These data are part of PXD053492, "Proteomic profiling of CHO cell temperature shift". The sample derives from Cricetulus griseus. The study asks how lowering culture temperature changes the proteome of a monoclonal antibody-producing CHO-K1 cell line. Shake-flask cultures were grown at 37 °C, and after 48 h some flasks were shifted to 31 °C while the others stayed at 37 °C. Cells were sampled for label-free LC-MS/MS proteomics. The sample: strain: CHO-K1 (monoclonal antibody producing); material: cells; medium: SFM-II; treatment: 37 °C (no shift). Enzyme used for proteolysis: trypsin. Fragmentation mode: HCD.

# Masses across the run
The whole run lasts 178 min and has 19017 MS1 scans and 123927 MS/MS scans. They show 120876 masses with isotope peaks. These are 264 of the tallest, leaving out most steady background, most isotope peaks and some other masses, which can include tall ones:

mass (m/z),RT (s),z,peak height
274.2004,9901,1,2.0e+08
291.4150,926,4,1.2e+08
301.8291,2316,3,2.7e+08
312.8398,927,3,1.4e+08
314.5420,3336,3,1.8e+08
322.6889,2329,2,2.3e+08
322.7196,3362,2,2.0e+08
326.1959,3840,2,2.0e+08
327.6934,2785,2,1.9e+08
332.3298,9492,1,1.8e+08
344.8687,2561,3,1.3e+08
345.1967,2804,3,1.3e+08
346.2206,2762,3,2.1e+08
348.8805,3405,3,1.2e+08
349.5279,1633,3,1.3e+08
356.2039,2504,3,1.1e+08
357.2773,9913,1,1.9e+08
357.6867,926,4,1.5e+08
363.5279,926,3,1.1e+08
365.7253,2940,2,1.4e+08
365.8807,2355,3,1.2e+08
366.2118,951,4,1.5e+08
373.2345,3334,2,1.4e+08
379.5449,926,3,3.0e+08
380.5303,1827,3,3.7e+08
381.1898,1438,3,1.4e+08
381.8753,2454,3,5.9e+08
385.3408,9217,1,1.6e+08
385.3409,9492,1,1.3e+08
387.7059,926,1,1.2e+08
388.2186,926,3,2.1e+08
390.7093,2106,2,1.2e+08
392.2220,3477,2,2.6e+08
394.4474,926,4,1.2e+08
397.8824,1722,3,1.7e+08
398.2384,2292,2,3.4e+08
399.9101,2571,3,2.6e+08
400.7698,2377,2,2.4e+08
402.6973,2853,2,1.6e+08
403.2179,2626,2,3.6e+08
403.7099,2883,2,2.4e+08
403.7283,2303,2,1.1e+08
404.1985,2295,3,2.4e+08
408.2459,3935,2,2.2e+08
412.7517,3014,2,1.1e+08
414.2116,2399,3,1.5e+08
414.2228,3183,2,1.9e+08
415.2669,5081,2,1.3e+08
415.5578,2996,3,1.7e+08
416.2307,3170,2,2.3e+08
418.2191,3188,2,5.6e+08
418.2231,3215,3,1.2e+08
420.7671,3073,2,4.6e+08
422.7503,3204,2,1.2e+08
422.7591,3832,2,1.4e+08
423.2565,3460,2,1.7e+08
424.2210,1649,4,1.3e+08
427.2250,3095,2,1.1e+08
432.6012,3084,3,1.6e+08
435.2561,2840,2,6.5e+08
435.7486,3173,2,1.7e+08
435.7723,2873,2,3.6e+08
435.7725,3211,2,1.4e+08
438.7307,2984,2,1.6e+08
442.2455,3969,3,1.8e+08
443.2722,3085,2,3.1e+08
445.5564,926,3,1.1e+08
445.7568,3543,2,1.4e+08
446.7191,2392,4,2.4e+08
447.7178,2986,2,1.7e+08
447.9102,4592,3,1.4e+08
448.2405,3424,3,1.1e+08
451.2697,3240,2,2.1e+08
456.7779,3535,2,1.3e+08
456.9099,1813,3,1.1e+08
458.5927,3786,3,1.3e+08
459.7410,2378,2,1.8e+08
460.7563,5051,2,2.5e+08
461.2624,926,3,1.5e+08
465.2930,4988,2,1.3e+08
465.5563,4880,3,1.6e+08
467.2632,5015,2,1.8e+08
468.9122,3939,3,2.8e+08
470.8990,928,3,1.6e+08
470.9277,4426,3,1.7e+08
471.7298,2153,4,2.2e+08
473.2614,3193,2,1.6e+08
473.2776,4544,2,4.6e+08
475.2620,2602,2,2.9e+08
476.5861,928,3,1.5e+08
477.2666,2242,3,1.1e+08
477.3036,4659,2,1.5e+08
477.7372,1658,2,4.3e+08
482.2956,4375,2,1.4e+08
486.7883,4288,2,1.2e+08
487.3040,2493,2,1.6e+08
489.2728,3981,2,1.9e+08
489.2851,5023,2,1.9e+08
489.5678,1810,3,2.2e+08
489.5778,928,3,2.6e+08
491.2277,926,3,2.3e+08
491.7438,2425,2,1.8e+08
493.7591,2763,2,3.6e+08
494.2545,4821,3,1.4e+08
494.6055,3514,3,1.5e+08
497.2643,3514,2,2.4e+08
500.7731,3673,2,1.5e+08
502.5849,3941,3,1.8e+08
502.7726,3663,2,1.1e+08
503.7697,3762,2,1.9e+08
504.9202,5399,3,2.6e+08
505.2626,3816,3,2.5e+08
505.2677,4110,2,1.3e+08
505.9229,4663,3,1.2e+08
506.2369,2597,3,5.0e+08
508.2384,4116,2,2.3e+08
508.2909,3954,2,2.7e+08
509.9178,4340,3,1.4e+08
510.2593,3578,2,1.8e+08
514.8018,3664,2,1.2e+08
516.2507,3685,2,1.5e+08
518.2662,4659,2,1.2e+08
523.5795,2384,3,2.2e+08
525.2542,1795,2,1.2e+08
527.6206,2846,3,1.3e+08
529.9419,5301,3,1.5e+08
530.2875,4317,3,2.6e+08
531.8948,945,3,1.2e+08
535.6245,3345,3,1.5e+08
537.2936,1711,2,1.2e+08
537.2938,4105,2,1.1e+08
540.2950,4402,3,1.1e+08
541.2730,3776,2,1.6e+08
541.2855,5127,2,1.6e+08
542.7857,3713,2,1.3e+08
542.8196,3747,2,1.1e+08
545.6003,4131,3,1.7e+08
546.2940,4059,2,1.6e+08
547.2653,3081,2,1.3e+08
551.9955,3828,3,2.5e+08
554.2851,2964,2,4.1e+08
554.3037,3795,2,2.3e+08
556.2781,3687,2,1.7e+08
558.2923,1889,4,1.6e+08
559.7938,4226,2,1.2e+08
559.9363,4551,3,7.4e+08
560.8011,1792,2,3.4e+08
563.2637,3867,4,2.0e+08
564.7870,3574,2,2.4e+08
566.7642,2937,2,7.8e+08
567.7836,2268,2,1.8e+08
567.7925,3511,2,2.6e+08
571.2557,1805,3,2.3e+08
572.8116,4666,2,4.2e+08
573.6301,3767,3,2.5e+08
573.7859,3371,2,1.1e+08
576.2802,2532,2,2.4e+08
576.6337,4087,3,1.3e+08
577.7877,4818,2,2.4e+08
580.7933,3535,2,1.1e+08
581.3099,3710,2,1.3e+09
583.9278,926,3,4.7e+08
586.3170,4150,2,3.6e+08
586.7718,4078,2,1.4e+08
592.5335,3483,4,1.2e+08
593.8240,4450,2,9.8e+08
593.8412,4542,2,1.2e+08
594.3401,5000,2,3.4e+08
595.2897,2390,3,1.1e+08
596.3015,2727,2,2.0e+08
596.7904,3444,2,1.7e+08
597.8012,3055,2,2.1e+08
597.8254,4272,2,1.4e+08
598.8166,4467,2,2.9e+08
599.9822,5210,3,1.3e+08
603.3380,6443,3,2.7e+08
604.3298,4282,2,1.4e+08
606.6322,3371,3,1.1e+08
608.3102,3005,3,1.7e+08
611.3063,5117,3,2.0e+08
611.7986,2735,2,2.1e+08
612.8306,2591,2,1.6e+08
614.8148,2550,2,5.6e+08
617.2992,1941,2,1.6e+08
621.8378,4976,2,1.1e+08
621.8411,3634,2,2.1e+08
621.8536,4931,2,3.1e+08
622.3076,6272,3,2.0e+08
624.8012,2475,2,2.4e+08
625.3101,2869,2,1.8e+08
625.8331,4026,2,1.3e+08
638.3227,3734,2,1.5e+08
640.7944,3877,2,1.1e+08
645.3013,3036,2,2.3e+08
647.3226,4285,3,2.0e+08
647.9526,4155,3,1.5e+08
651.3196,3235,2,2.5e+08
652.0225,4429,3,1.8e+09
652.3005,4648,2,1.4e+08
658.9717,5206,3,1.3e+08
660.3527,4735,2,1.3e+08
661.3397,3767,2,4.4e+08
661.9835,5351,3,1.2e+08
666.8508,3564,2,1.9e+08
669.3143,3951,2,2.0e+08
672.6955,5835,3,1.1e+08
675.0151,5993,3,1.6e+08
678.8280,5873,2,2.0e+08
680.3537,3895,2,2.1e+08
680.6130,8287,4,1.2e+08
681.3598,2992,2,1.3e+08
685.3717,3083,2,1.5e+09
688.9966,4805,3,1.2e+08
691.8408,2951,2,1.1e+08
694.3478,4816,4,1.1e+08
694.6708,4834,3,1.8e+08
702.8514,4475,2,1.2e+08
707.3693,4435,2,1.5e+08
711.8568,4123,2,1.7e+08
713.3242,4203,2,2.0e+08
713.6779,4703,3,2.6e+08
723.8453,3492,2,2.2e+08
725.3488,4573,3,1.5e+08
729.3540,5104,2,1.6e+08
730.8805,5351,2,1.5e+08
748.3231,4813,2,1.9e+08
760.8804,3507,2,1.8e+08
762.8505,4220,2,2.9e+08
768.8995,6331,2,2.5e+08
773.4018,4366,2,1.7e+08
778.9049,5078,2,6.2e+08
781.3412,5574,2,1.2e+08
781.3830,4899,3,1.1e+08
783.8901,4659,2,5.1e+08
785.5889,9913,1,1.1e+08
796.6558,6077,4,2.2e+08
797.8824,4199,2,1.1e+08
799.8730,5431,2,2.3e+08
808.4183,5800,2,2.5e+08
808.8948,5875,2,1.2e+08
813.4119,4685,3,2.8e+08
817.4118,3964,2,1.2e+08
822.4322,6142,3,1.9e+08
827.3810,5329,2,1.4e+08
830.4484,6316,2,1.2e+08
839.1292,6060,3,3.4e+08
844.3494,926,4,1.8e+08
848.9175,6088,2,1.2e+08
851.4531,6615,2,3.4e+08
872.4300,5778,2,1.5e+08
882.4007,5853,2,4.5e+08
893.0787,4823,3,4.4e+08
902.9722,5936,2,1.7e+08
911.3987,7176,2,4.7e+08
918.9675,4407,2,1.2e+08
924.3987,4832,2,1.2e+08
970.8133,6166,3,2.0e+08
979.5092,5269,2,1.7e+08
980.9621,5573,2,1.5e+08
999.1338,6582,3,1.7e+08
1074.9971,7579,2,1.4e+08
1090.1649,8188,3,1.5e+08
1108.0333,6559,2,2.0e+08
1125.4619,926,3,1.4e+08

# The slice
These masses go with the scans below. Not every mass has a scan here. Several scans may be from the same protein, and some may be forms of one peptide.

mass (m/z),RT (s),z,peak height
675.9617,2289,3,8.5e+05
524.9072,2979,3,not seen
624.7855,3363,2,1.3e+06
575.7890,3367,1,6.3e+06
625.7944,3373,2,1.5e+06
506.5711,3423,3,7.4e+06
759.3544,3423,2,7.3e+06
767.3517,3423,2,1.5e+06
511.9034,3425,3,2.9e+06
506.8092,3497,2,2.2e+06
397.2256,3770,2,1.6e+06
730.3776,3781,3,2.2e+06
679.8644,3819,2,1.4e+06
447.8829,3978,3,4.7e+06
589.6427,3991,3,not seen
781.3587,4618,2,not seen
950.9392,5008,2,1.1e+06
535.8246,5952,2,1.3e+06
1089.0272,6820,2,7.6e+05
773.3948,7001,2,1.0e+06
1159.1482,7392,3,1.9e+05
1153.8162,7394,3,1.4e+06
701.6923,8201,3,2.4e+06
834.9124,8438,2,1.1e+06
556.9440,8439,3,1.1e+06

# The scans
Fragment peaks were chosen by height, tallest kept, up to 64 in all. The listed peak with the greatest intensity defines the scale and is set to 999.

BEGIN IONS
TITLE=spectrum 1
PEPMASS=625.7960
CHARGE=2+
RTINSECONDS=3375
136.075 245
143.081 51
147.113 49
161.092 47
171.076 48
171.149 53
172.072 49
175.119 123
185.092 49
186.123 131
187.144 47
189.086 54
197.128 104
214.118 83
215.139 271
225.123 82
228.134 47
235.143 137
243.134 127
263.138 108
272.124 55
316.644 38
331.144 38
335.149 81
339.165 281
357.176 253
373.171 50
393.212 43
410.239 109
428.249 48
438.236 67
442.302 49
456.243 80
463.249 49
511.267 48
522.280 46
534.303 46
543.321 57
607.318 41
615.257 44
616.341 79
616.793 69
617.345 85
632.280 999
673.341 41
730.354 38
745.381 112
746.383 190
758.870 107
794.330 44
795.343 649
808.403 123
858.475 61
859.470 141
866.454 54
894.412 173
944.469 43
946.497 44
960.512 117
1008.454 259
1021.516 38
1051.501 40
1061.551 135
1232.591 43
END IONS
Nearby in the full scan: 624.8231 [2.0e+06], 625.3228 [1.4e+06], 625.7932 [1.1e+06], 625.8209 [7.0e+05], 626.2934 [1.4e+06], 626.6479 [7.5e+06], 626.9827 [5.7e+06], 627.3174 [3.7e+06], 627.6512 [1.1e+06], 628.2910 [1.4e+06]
Sequence: ELNVYPAEC[+57.0215]R
Reliability: 0.99
Could also be: none in contention
Fragment annotation: 136.075 Imm-Y; 175.119 y1; 186.123 internal-NV-CO; 214.118 internal-NV; 215.139 a2; 225.123 b2-H2O; 228.134 internal-LN; 235.143 internal-VY-CO; 243.134 b2; 263.138 internal-VY; 316.644 y5++; 335.149 y2; 339.165 b3-H2O; 357.176 b3; 428.249 a4; 438.236 b4-H2O; 456.243 b4; 615.257 y5-NH3; 616.793 p-H2O++; 632.280 y5; 795.343 y6; 894.412 y7; 1008.454 y8

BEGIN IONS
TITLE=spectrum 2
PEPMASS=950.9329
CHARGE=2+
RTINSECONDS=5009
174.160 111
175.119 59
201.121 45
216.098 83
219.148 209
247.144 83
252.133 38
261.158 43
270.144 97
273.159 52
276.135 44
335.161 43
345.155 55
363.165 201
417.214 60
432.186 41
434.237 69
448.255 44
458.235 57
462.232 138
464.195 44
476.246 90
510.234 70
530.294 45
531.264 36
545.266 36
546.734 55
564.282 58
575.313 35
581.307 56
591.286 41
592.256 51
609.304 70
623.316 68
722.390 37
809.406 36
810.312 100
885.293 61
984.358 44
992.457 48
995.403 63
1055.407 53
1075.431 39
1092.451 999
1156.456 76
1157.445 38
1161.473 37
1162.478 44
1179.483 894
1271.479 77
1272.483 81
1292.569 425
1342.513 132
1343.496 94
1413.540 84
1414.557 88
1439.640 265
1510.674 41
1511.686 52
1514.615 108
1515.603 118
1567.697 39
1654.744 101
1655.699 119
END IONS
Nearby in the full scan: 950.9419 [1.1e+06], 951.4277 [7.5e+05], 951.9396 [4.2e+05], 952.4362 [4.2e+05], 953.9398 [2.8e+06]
Sequence: FVSGAFLSPNASMQEC[+57.0215]R
Reliability: 0.99
Could also be: none in contention
Fragment annotation: 175.119 y1; 201.121 internal-LS; 216.098 internal-SGA; 219.148 a2; 247.144 b2; 261.158 internal-FL; 276.135 internal-GAF; 363.165 internal-SGAF; 434.237 a5; 462.232 b5; 464.195 y3; 546.734 y9++; 581.307 a6; 591.286 b6-H2O; 592.256 y4; 609.304 b6; 722.390 b7; 809.406 b8; 810.312 y6; 995.403 y8; 1075.431 y9-NH3; 1092.451 y9; 1161.473 y10-H2O; 1162.478 y10-NH3; 1179.483 y10; 1292.569 y11; 1439.640 y12; 1510.674 y13; 1511.686 y13 13C; 1567.697 y14; 1654.744 y15

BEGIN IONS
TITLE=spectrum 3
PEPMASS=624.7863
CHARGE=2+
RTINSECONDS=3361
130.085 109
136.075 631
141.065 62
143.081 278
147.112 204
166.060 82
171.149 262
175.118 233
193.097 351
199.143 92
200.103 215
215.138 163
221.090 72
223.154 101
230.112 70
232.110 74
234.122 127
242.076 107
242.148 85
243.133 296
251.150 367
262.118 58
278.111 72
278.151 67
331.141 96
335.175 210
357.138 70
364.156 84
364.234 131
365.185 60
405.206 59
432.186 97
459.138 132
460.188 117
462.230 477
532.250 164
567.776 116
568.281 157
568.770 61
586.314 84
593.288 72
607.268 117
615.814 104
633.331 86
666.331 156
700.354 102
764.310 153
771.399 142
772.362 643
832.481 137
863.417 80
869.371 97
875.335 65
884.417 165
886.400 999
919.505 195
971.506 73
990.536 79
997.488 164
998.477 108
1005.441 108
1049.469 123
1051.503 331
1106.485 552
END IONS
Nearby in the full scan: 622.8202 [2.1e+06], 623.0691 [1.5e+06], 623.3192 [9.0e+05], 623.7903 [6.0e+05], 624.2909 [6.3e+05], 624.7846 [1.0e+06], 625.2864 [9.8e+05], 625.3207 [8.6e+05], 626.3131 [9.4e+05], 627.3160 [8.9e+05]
Sequence: AAGYNFYGTER
Reliability: 0.99
Could also be: none in contention
Fragment annotation: 136.075 Imm-Y; 143.081 b2; 175.118 y1; 200.103 b3; 405.206 y3; 460.188 b5-NH3; 462.230 y4; 772.362 y6; 869.371 y7-NH3; 886.400 y7; 1049.469 y8; 1106.485 y9

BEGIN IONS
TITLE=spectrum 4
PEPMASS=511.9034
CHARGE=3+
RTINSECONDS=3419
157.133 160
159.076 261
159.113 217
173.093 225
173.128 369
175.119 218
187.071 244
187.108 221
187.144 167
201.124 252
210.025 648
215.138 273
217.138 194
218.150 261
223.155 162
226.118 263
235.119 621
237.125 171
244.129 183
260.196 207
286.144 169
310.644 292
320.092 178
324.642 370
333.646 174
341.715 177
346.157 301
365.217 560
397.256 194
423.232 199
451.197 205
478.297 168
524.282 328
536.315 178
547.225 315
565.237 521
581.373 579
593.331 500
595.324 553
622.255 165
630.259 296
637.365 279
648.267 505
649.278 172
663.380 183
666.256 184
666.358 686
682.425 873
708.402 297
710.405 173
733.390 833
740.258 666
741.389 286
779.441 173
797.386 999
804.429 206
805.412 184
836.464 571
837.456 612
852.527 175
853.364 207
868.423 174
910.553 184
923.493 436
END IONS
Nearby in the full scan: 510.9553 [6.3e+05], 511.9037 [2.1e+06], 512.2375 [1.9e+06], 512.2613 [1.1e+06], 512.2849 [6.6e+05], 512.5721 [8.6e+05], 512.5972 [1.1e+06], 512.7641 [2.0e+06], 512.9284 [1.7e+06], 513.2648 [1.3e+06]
Sequence: HPESNTAGM[+15.9949]DIFAK
Reliability: 0.99
Could also be: none in contention
Fragment annotation: 201.124 y2-NH3; 218.150 y2; 235.119 b2; 320.092 internal-GM[+15.9949]D; 324.642 b6-H2O++; 333.646 b6++; 365.217 y3; 451.197 b4; 478.297 y4; 547.225 b5-H2O; 565.237 b5; 593.331 y5; 648.267 b6-H2O; 733.390 y7-CH4SO; 797.386 y7; 804.429 y8-CH4SO; 868.423 y8

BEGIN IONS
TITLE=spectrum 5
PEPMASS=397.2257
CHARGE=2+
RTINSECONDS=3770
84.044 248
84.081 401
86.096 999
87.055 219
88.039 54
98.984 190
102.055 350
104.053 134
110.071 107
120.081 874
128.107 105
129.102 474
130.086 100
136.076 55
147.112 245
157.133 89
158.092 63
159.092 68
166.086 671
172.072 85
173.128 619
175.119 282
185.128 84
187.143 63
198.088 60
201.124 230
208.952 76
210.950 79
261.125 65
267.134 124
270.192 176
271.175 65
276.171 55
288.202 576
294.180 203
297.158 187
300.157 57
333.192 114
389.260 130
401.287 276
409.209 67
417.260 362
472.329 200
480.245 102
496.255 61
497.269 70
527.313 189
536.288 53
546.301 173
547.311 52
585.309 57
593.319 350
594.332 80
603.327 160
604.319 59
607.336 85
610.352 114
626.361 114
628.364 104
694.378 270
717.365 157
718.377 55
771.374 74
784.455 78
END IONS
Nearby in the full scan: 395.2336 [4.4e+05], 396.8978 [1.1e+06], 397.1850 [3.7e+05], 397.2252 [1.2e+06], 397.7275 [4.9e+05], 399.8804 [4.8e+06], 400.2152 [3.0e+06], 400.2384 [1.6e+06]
Sequence: VTLADFK
Reliability: 0.99
Could also be: none in contention
Fragment annotation: 84.081 Imm-K-NH3; 86.096 Imm-L/I; 88.039 Imm-D; 120.081 Imm-F; 129.102 y1-H2O; 130.086 y1-NH3; 147.112 y1; 173.128 a2; 201.124 b2; 276.171 y2-H2O; 294.180 y2; 300.157 internal-LAD; 409.209 y3; 480.245 y4; 694.378 y6

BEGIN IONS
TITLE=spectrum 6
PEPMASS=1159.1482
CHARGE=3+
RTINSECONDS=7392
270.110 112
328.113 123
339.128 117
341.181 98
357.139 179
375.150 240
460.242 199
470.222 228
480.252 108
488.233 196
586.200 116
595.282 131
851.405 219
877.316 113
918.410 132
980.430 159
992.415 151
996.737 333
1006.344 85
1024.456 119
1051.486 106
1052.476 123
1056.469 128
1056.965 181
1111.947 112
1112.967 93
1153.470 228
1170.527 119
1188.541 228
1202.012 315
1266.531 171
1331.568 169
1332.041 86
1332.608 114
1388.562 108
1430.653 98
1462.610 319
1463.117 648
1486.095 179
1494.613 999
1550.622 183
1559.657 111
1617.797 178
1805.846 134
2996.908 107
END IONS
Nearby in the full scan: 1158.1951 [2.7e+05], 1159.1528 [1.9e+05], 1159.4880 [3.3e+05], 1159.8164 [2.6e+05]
Sequence: LSGTEPDDEEYQEFEEM[+15.9949]LEHAEGAQDFASR
Reliability: 0.90
Could also be: none in contention
Fragment annotation: 328.113 internal-PDD; 341.181 b4-H2O; 375.150 internal-SGTE; 460.242 a5; 470.222 b5-H2O; 480.252 y4; 488.233 b5; 586.200 internal-PDDEE; 595.282 y5; 851.405 y8; 918.410 y16++; 980.430 y9; 1024.456 y18-CH4SO++; 1051.486 y10; 1056.469 y18++; 1056.965 y18++ 13C; 1111.947 y19-NH3++; 1153.470 p-NH3+++; 1170.527 y11-H2O; 1188.541 y11; 1202.012 y20++; 1266.531 y21++; 1388.562 y23++; 1430.653 y13; 1462.610 y25-CH4SO++; 1463.117 y25-CH4SO++ 13C; 1486.095 y25-NH3++; 1494.613 y25++; 1550.622 y26-NH3++

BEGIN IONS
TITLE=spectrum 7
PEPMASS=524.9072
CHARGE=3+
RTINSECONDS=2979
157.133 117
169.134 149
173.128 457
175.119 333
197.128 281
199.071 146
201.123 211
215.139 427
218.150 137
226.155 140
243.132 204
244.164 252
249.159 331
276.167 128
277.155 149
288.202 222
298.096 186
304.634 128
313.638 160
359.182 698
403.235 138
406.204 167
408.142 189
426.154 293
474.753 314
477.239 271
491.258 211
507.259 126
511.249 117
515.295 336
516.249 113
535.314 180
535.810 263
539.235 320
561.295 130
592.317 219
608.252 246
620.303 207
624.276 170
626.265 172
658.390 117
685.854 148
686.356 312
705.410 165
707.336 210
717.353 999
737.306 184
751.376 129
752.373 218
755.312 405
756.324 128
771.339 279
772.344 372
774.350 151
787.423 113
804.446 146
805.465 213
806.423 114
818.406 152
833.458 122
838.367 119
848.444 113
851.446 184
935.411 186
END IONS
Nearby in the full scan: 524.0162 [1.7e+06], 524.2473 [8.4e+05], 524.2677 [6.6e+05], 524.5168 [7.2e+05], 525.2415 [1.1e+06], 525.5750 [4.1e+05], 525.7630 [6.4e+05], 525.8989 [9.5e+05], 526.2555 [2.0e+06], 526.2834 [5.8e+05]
Sequence: HC[+57.0215]QLSETPESWAK
Reliability: 0.99
Could also be: none in contention
Fragment annotation: 201.123 y2-NH3; 218.150 y2; 298.096 b2; 304.634 b5-H2O++; 313.638 b5++; 359.182 y6++; 408.142 b3-H2O; 426.154 b3; 491.258 y4; 539.235 b4; 608.252 b5-H2O; 620.303 y5; 626.265 b5; 717.353 y6; 737.306 b6-H2O; 755.312 b6; 818.406 y7; 935.411 b8-H2O

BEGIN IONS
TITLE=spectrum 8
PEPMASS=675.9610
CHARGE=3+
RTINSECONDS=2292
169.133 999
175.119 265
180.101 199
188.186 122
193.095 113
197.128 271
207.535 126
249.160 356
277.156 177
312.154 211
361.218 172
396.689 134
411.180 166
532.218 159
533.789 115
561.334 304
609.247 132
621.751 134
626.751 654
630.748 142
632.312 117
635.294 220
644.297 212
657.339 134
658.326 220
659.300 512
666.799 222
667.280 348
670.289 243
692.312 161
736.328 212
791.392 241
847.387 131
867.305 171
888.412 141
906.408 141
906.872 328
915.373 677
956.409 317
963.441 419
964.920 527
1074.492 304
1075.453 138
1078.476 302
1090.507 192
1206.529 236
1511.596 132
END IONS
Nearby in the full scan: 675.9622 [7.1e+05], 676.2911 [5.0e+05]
Sequence: PVDENHQQDGDDDSLVSR
Reliability: 0.99
Could also be: none in contention
Fragment annotation: 169.133 a2; 175.119 y1; 197.128 b2; 312.154 b3; 361.218 y3; 532.218 b9++; 561.334 y5; 609.247 b11-H2O++; 670.289 p-NH3+++; 692.312 b6; 736.328 y13++; 791.392 y7; 888.412 y8-H2O; 906.408 y8; 906.872 y16-NH3++; 915.373 y16++; 956.409 y17-NH3++; 963.441 y9; 964.920 y17++; 1078.476 y10; 1206.529 y11

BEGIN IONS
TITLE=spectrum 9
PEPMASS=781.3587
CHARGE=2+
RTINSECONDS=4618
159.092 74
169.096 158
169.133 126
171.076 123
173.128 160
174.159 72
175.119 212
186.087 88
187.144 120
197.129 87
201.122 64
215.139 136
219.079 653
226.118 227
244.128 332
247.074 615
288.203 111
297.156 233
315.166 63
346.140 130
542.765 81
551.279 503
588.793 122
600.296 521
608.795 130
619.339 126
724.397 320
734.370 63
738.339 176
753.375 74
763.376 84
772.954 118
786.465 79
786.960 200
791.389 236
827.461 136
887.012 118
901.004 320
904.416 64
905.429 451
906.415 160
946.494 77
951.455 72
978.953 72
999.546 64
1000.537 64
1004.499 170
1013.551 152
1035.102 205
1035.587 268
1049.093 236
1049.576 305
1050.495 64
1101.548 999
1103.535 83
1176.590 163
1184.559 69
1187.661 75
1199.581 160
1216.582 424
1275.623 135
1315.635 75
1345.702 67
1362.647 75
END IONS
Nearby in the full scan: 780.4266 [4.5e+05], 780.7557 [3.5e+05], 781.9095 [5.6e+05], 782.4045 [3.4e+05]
Sequence: DMVDPVNGDTLTER
Reliability: 0.99
Could also be: none in contention
Fragment annotation: 169.133 internal-PV-CO; 175.119 y1; 187.144 internal-TL-CO; 197.129 internal-PV; 215.139 internal-TL; 219.079 a2; 247.074 b2; 346.140 b3; 542.765 y10-NH3++; 551.279 y10++; 608.795 y11++; 619.339 y5; 734.370 y6; 791.389 y7; 905.429 y8; 1004.499 y9; 1101.548 y10; 1216.582 y11; 1315.635 y12

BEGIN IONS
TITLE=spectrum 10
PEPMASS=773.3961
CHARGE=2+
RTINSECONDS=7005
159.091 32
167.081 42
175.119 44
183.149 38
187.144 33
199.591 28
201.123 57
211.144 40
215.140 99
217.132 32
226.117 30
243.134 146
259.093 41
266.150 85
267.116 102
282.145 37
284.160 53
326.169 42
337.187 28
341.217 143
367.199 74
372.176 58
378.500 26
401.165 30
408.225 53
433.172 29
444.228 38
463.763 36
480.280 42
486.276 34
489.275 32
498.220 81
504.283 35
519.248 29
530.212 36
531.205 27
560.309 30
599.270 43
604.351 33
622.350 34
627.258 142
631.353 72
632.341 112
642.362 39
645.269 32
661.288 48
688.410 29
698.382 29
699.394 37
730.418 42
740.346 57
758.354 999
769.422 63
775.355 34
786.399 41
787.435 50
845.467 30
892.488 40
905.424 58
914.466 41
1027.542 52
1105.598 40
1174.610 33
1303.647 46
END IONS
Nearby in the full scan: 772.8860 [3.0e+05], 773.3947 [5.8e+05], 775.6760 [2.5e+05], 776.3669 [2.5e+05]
Sequence: IEEFLEEVLCPPK
Reliability: 0.99
Could also be: none in contention
Fragment annotation: 215.140 a2; 243.134 b2; 341.217 y3; 372.176 b3; 444.228 y4; 519.248 b4; 632.341 b5; 914.466 y8; 1027.542 y9; 1174.610 y10; 1303.647 y11

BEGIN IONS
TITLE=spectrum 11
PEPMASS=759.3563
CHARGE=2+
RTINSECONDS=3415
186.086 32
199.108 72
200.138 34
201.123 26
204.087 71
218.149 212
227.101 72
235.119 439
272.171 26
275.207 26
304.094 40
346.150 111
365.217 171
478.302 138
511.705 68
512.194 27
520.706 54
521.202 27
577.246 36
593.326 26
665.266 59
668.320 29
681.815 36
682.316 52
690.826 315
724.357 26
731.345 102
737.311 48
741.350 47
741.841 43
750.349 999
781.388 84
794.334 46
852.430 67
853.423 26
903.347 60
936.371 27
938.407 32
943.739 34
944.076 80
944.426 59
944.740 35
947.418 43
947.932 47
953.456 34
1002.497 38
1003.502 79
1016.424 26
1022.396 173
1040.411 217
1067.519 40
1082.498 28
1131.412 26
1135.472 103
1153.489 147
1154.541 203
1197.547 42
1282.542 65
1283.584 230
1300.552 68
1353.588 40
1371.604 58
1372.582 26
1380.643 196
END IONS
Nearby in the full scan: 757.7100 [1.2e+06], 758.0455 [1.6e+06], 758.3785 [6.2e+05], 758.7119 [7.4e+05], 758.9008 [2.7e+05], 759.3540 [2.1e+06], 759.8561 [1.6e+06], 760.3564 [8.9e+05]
Compared with scan 4, the neutral mass is about 15.99 Da lighter. Recurring here: scan 4's b2, y2, y3, y4 and y5. Moved by the same mass: scan 4's y7 to 781.388, y8 to 852.430.
Sequence: HPESNTAGMDIFAK
Reliability: 0.99
Could also be: none in contention
Fragment annotation: 199.108 internal-PE-CO; 200.138 y2-H2O; 201.123 y2-NH3; 218.149 y2; 227.101 internal-PE; 235.119 b2; 304.094 internal-GMD; 346.150 b3-H2O; 365.217 y3; 478.302 y4; 511.705 b10-H2O++; 512.194 b10-NH3++; 520.706 b10++; 577.246 b11++; 593.326 y5; 681.815 y13-H2O++; 682.316 y13-NH3++; 690.826 y13++; 724.357 y6; 737.311 b7; 750.349 p-H2O++; 781.388 y7; 794.334 b8; 852.430 y8; 1022.396 b10-H2O; 1040.411 b10; 1067.519 y10; 1135.472 b11-H2O; 1153.489 b11; 1154.541 y11; 1282.542 b12-H2O; 1283.584 y12; 1300.552 b12; 1353.588 b13-H2O; 1371.604 b13; 1380.643 y13

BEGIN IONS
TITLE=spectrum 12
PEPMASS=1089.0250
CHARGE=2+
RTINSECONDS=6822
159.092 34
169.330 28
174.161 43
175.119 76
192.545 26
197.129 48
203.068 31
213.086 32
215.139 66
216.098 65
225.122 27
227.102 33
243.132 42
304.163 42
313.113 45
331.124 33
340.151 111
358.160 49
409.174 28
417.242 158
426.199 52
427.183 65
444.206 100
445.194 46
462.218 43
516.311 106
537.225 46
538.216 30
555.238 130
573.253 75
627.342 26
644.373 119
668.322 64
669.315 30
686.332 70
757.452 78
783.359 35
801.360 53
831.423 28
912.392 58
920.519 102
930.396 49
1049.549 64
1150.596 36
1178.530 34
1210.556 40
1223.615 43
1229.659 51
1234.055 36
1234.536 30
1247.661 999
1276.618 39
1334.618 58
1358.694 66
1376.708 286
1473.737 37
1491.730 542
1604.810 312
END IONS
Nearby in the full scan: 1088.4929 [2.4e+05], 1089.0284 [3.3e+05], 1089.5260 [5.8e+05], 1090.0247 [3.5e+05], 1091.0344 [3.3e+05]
Sequence: ELDSQLDEPTEYIQVLER
Reliability: 0.99
Could also be: none in contention
Fragment annotation: 175.119 y1; 203.068 internal-DS; 215.139 a2; 216.098 internal-SQ; 225.122 b2-H2O; 227.102 internal-EP; 243.132 b2; 304.163 y2; 313.113 internal-DSQ-H2O; 331.124 internal-DSQ; 340.151 b3-H2O; 358.160 b3; 417.242 y3; 427.183 b4-H2O; 444.206 internal-LDSQ; 445.194 b4; 516.311 y4; 555.238 b5-H2O; 573.253 b5; 627.342 y5-NH3; 644.373 y5; 668.322 b6-H2O; 669.315 b6-NH3; 686.332 b6; 757.452 y6; 783.359 b7-H2O; 801.360 b7; 912.392 b8-H2O; 920.519 y7; 930.396 b8; 1049.549 y8; 1150.596 y9; 1229.659 y10-H2O; 1247.661 y10; 1358.694 y11-H2O; 1376.708 y11; 1473.737 y12-H2O; 1491.730 y12; 1604.810 y13

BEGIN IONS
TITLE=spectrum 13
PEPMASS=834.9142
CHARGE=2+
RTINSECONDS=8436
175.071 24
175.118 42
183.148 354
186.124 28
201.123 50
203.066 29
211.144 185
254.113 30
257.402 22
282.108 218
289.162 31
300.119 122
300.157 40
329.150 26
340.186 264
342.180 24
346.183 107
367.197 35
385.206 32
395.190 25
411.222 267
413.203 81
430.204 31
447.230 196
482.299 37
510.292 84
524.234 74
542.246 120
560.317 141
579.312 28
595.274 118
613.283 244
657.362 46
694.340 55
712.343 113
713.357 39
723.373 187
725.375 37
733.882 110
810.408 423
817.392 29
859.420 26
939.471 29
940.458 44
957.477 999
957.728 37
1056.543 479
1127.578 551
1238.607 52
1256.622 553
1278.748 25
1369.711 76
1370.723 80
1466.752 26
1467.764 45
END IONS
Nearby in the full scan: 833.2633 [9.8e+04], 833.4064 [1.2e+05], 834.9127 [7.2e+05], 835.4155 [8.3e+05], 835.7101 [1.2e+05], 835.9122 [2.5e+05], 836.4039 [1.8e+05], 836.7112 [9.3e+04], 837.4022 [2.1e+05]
Sequence: DSPIEAVFSYLTGNR
Reliability: 0.99
Could also be: none in contention
Fragment annotation: 175.071 a2; 175.118 y1; 183.148 internal-PI-CO; 203.066 b2; 211.144 internal-PI; 282.108 b3-H2O; 289.162 y2; 300.119 b3; 300.157 internal-EAV; 340.186 internal-PIE; 346.183 y3; 385.206 a4; 395.190 b4-H2O; 411.222 internal-PIEA; 413.203 b4; 430.204 y4-NH3; 447.230 y4; 510.292 internal-PIEAV; 524.234 b5-H2O; 542.246 b5; 560.317 y5; 595.274 b6-H2O; 613.283 b6; 657.362 internal-PIEAVF; 694.340 b7-H2O; 712.343 b7; 723.373 y6; 725.375 y13-NH3++; 733.882 y13++; 810.408 y7; 859.420 b8; 939.471 y8-H2O; 940.458 y8-NH3; 957.477 y8; 1056.543 y9; 1127.578 y10; 1238.607 y11-H2O; 1256.622 y11; 1369.711 y12; 1370.723 y12 13C; 1466.752 y13; 1467.764 y13 13C

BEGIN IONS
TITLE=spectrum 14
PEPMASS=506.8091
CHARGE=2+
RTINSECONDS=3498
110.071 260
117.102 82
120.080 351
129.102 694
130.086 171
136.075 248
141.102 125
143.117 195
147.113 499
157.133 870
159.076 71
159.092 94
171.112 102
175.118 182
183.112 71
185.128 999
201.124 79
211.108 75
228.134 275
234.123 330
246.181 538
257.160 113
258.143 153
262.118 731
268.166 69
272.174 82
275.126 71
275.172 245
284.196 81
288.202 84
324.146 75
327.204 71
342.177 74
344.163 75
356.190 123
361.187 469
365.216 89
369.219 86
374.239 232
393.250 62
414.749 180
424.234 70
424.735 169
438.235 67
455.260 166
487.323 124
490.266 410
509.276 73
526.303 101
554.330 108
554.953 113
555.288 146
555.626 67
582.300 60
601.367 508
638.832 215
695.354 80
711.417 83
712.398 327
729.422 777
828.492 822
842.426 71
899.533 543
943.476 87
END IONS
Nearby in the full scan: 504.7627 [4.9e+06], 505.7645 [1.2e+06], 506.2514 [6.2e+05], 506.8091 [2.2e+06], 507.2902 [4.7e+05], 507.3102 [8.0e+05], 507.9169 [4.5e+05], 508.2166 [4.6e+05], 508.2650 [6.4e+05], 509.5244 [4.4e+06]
Sequence: LAVQNLVQK
Reliability: 0.99
Could also be: none in contention
Fragment annotation: 129.102 y1-H2O; 130.086 y1-NH3; 143.117 internal-AV-CO; 147.113 y1; 157.133 a2; 171.112 internal-AV; 185.128 b2; 228.134 internal-VQ; 257.160 y2-H2O; 258.143 y2-NH3; 275.172 y2; 284.196 b3; 327.204 internal-NLV; 342.177 internal-VQN; 356.190 internal-QNL; 365.216 y6++; 374.239 y3; 414.749 y7++; 455.260 internal-VQNL; 487.323 y4; 509.276 b5-NH3; 526.303 b5; 601.367 y5; 712.398 y6-NH3; 729.422 y6; 828.492 y7; 899.533 y8

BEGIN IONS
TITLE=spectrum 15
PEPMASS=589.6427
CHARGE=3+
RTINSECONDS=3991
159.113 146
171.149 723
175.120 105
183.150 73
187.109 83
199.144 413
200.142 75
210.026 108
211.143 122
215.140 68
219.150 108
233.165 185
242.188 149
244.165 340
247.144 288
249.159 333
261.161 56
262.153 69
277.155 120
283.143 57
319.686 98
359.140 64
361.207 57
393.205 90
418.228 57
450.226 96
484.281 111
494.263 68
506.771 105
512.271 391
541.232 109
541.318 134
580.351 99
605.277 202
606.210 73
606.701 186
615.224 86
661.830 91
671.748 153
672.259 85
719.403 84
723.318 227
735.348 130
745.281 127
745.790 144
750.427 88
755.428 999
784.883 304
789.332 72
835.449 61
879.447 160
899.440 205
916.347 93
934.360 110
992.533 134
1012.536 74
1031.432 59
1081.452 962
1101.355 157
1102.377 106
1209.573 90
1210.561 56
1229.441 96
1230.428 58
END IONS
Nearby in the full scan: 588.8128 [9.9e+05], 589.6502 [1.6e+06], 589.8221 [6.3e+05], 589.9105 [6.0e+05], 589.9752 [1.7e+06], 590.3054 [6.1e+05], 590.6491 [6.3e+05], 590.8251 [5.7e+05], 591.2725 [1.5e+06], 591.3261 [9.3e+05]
Sequence: VVVFIKPTC[+57.0215]PYC[+57.0215]QR
Reliability: 0.90
Could also be: none in contention
Fragment annotation: 171.149 a2; 175.120 y1; 199.144 b2; 359.140 internal-PTC[+57.0215]; 541.232 y8++; 605.277 y9++; 661.830 y10++; 723.318 y5; 735.348 y11++; 784.883 y12++; 1081.452 y8; 1209.573 y9

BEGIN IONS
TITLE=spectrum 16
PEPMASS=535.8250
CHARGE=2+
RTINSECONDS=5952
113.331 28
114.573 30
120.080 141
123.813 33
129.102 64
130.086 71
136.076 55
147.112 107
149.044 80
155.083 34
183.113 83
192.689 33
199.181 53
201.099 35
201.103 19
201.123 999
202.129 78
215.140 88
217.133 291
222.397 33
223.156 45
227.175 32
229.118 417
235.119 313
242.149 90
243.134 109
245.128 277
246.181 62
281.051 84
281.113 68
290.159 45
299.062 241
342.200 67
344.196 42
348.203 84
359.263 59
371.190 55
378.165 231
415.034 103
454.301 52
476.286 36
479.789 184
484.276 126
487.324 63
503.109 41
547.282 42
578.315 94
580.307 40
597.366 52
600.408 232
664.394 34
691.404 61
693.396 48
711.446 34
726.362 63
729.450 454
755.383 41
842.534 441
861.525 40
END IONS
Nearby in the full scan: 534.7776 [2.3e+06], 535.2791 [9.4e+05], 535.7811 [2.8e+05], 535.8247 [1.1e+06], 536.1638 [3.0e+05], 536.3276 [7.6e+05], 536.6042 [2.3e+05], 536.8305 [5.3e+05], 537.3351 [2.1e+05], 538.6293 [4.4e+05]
Sequence: DLLEIQIVK
Reliability: 0.99
Could also be: none in contention
Fragment annotation: 129.102 y1-H2O; 130.086 y1-NH3; 147.112 y1; 199.181 internal-LL-CO; 201.123 a2; 202.129 a2 13C; 215.140 internal-LE-CO; 227.175 internal-LL; 229.118 b2; 242.149 internal-IQ; 243.134 internal-LE; 246.181 y2; 342.200 b3; 359.263 y3; 371.190 internal-EIQ; 454.301 internal-IQIV; 484.276 internal-LEIQ; 487.324 y4; 600.408 y5; 729.450 y6; 842.534 y7

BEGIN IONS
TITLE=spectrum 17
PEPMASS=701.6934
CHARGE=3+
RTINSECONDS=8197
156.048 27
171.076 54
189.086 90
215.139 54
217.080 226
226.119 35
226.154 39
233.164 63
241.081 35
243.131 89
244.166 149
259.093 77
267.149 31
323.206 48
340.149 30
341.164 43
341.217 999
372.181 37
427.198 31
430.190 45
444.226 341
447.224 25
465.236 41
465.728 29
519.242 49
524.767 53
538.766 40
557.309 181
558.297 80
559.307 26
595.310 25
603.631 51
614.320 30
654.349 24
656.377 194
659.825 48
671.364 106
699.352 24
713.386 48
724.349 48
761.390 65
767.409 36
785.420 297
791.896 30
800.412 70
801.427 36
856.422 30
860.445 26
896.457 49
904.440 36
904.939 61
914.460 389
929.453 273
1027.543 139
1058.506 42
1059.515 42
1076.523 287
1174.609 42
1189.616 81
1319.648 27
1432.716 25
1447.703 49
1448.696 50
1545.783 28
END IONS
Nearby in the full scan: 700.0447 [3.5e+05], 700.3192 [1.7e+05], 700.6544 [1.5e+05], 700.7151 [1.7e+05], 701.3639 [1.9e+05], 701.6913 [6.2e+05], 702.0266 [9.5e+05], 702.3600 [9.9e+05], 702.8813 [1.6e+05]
Against scan 10, this peptide measures about 557.28 Da heavier. Shared peaks include scan 10's y3, y4, y8, y9 and y10. Shifted by that mass: that scan's b2 to 800.412 (b7 here), b3 to 929.453 (b8 here), b4 to 1076.523 (b9 here), b5 to 1189.616 (b10 here).
Sequence: TDVNKIEEFLEEVLCPPK
Reliability: 0.99
Could also be: none in contention
Fragment annotation: 189.086 a2; 215.139 internal-IE-CO; 217.080 b2; 226.154 y2-H2O; 241.081 internal-EE-H2O; 243.131 internal-IE; 244.166 y2; 259.093 internal-EE; 323.206 y3-H2O; 341.217 y3; 427.198 y4-NH3; 430.190 b4; 444.226 y4; 465.236 b8++; 519.242 internal-IEEF; 538.766 b9++; 557.309 y5; 595.310 b10++; 654.349 b6-NH3; 656.377 y6; 659.825 b11++; 671.364 b6; 724.349 b12++; 767.409 y7-H2O; 785.420 y7; 800.412 b7; 896.457 y8-H2O; 914.460 y8; 929.453 b8; 1027.543 y9; 1058.506 b9-H2O; 1059.515 b9-H2O 13C; 1076.523 b9; 1174.609 y10; 1189.616 b10; 1432.716 y12; 1447.703 b12; 1448.696 b12 13C; 1545.783 y13

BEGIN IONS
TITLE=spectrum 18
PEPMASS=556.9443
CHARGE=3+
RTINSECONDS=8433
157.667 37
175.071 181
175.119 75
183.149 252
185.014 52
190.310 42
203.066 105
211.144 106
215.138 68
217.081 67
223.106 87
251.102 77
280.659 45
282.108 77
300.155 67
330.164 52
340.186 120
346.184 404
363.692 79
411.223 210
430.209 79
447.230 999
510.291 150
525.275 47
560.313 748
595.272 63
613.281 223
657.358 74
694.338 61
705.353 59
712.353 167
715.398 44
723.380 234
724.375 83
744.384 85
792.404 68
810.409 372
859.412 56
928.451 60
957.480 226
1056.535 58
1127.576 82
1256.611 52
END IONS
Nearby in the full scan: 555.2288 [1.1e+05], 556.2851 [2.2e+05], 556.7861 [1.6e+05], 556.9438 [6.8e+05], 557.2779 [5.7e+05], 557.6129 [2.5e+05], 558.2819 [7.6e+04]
Same neutral mass as scan 13, in a different charge state and at about the same time. The peaks in common include scan 13's y4, y5, y6, y7, y8, y9, y10 and y11.
Sequence: DSPIEAVFSYLTGNR
Reliability: 0.99
Could also be: none in contention
Fragment annotation: 175.071 a2; 175.119 y1; 183.149 internal-PI-CO; 203.066 b2; 211.144 internal-PI; 215.138 internal-LT; 223.106 internal-SY-CO; 251.102 internal-SY; 280.659 y5++; 282.108 b3-H2O; 300.155 internal-EAV; 340.186 internal-PIE; 346.184 y3; 411.223 internal-PIEA; 430.209 y4-NH3; 447.230 y4; 510.291 internal-PIEAV; 560.313 y5; 595.272 b6-H2O; 613.281 b6; 657.358 internal-PIEAVF; 694.338 b7-H2O; 712.353 b7; 723.380 y6; 792.404 y7-H2O; 810.409 y7; 859.412 b8; 928.451 b9-H2O; 957.480 y8; 1056.535 y9; 1127.576 y10; 1256.611 y11

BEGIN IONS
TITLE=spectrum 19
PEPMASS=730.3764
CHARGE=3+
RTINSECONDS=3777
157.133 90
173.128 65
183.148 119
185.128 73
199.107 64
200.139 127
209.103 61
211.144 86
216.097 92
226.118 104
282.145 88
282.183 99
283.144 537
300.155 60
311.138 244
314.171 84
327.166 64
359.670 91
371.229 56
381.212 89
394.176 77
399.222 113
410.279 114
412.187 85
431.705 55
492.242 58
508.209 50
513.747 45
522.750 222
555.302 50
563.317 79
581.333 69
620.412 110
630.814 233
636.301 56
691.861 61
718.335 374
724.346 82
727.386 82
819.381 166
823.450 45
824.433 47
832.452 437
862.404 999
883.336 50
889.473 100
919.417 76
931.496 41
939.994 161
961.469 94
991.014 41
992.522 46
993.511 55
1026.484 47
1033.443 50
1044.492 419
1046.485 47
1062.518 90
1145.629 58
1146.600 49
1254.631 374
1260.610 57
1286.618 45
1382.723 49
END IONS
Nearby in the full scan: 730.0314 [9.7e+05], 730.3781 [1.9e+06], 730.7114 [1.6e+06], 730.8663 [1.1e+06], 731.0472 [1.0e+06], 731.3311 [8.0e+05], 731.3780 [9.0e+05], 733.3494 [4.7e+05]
Sequence: FYTNPIAKPIPQTPESSGNK
Reliability: 0.99
Could also be: none in contention
Fragment annotation: 157.133 internal-IA-CO; 183.148 internal-PI-CO; 185.128 internal-IA; 199.107 internal-TP; 200.139 internal-AK; 211.144 internal-PI; 216.097 internal-TN; 226.118 internal-PQ; 282.183 internal-PIA; 283.144 a2; 311.138 b2; 327.166 internal-PQT; 359.670 y7++; 394.176 b3-H2O; 412.187 b3; 492.242 y5; 513.747 y10-H2O++; 522.750 y10++; 620.412 internal-PIAKPI; 691.861 y13++; 718.335 y7; 727.386 y14++; 819.381 y8; 823.450 y16-H2O++; 832.452 y16++; 889.473 y17++; 939.994 y18++; 1026.484 y10-H2O; 1044.492 y10; 1145.629 b10; 1254.631 y12; 1382.723 y13

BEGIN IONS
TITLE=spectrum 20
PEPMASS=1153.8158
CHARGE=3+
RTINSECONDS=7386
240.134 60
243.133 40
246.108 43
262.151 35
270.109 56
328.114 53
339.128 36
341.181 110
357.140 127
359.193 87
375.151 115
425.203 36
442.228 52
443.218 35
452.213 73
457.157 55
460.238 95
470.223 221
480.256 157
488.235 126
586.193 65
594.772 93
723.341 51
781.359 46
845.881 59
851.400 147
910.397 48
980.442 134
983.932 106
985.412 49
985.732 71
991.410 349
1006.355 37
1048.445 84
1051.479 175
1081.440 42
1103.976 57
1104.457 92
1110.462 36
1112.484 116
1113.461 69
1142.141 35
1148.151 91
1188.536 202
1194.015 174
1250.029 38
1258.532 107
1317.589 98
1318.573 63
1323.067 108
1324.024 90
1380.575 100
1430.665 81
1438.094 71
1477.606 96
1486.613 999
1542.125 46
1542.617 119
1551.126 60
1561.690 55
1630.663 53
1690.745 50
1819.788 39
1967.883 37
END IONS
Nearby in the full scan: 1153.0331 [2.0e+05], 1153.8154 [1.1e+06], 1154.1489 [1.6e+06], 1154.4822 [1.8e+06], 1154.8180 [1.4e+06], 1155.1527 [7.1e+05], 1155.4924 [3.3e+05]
Against scan 6, the neutral mass is about 16.00 Da lighter. Recurring here: that scan's b5, y4, y8, y9, y10, y11 and y13. Moved by the same mass, divided by the ion's charge: scan 6's y16++ to 910.397, y20++ to 1194.015, y21++ to 1258.532, y23++ to 1380.575, y25++ to 1486.613.
Sequence: LSGTEPDDEEYQEFEEMLEHAEGAQDFASR
Reliability: 0.99
Could also be: none in contention
Fragment annotation: 240.134 b3-H2O; 243.133 internal-LE; 246.108 internal-SGT; 262.151 y2; 328.114 internal-PDD; 341.181 b4-H2O; 359.193 b4; 375.151 internal-SGTE; 457.157 internal-EPDD; 460.238 a5; 470.223 b5-H2O; 480.256 y4; 488.235 b5; 594.772 y11++; 723.341 y6; 781.359 y14++; 845.881 y15++; 851.400 y8; 910.397 y16++; 980.442 y9; 983.932 y17++; 1048.445 y18++; 1051.479 y10; 1103.976 y19-NH3++; 1112.484 y19++; 1148.151 p-NH3+++; 1188.536 y11; 1194.015 y20++; 1250.029 y21-NH3++; 1258.532 y21++; 1317.589 y12; 1323.067 y22++; 1380.575 y23++; 1430.665 y13; 1438.094 y24++; 1477.606 y25-H2O++; 1486.613 y25++; 1542.125 y26-H2O++; 1542.617 y26-NH3++; 1551.126 y26++; 1690.745 y15; 1819.788 y16

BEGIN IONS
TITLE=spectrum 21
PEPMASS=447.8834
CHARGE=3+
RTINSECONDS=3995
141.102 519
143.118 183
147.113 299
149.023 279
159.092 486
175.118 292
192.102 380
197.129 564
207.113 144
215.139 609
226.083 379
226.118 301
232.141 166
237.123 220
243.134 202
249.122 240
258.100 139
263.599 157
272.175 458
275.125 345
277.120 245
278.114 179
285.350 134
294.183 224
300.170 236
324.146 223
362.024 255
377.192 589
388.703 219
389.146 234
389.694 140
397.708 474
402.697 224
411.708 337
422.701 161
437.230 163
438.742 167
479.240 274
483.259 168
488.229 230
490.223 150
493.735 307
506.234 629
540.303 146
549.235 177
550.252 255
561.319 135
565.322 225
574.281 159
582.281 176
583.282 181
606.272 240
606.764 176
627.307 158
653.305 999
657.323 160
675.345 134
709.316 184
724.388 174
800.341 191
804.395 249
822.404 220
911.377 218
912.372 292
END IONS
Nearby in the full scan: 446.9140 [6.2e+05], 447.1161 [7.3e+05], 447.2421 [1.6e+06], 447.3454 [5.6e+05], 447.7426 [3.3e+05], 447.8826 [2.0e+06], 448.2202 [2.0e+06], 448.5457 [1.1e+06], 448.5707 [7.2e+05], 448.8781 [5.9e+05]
Sequence: unknown

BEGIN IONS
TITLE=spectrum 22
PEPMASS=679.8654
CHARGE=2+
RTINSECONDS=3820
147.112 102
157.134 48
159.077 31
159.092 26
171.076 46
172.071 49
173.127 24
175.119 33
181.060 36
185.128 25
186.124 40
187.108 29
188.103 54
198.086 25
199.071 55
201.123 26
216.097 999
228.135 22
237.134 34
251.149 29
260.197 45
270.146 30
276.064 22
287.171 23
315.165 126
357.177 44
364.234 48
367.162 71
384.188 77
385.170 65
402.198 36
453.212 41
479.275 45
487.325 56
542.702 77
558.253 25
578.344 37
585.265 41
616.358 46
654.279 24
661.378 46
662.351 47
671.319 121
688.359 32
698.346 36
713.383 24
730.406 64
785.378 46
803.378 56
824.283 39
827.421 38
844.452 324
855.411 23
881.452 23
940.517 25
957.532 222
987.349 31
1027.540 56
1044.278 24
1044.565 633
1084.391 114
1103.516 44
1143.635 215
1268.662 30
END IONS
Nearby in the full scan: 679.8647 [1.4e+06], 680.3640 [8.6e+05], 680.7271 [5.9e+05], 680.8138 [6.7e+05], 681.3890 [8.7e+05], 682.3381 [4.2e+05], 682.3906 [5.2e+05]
Sequence: TNVSINNENLLK
Reliability: 0.99
Could also be: none in contention
Fragment annotation: 147.112 y1; 173.127 internal-SI-CO; 187.108 internal-VS; 188.103 a2; 198.086 b2-H2O; 199.071 b2-NH3; 201.123 internal-SI; 216.097 b2; 228.135 internal-IN; 260.197 y2; 287.171 a3; 315.165 b3; 357.177 internal-ENL; 384.188 b4-H2O; 385.170 b4-NH3; 402.198 b4; 479.275 y8++; 487.325 y4; 616.358 y5; 713.383 y6-NH3; 730.406 y6; 827.421 y7-NH3; 844.452 y7; 940.517 y8-NH3; 957.532 y8; 1027.540 y9-NH3; 1044.565 y9; 1143.635 y10

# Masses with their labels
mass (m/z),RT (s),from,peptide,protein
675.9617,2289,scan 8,PVDENHQQDGDDDSLVSR,Neuronal acetylcholine receptor subunit alpha-10 (A0A061IG84)
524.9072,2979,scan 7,HC[+57.0215]QLSETPESWAK,Neuronal acetylcholine receptor subunit alpha-10 (A0A061IG84)
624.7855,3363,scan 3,AAGYNFYGTER,Polr1b
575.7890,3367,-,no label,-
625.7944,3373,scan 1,ELNVYPAEC[+57.0215]R,Polr1b
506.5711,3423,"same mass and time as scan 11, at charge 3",HPESNTAGMDIFAK,Clic4
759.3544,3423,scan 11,HPESNTAGMDIFAK,Clic4
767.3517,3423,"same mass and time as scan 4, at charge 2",HPESNTAGM[+15.9949]DIFAK,Clic4
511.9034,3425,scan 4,HPESNTAGM[+15.9949]DIFAK,Clic4
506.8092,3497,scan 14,LAVQNLVQK,Clathrin heavy chain (G3HJ89)
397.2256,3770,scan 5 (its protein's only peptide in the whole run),VTLADFK,Dvl1 (rests on one peptide)
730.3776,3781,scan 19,FYTNPIAKPIPQTPESSGNK,Neuronal acetylcholine receptor subunit alpha-10 (A0A061IG84)
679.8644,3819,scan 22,TNVSINNENLLK,Polr1b
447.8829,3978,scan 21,no label,-
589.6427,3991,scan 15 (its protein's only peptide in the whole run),VVVFIKPTC[+57.0215]PYC[+57.0215]QR,Glrx (rests on one peptide)
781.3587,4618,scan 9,DMVDPVNGDTLTER,Nosip
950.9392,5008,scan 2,FVSGAFLSPNASMQEC[+57.0215]R,Neuronal acetylcholine receptor subunit alpha-10 (A0A061IG84)
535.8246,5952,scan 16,DLLEIQIVK,Neuronal acetylcholine receptor subunit alpha-10 (A0A061IG84)
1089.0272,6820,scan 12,ELDSQLDEPTEYIQVLER,Neuronal acetylcholine receptor subunit alpha-10 (A0A061IG84)
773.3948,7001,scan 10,IEEFLEEVLCPPK,Clic4
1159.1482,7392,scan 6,LSGTEPDDEEYQEFEEM[+15.9949]LEHAEGAQDFASR,Clathrin heavy chain (G3HJ89)
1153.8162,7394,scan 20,LSGTEPDDEEYQEFEEMLEHAEGAQDFASR,Clathrin heavy chain (G3HJ89)
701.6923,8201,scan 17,TDVNKIEEFLEEVLCPPK,Clic4
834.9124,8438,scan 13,DSPIEAVFSYLTGNR,Neuronal acetylcholine receptor subunit alpha-10 (A0A061IG84)
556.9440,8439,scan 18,DSPIEAVFSYLTGNR,Neuronal acetylcholine receptor subunit alpha-10 (A0A061IG84)

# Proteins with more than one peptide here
- Scans 1, 3 and 22: 3 peptides of DNA-directed RNA polymerase subunit beta (Polr1b, A0A8C2M4S2). These scans cover residues 95-104, 407-418 and 968-978 of its 1135 residues.
- Scans 2, 7, 8, 12, 13, 16, 18 and 19: 7 peptides of Neuronal acetylcholine receptor subunit alpha-10 (H671_3g8573, A0A061IG84). These scans cover residues 640-677, 997-1013, 1203-1211, 1229-1246, 1272-1286 and 1533-1545 of its 2236 residues.
- Scans 4, 10, 11 and 17: 3 peptides of Chloride intracellular channel protein (Clic4, A0A8C2M8T3). These scans cover residues 86-103 and 111-124 of its 253 residues.
- Scans 6, 14 and 20: 2 peptides of Clathrin heavy chain (I79_010729, G3HJ89). These scans cover residues 1768-1797 and 1800-1808 of its 1960 residues.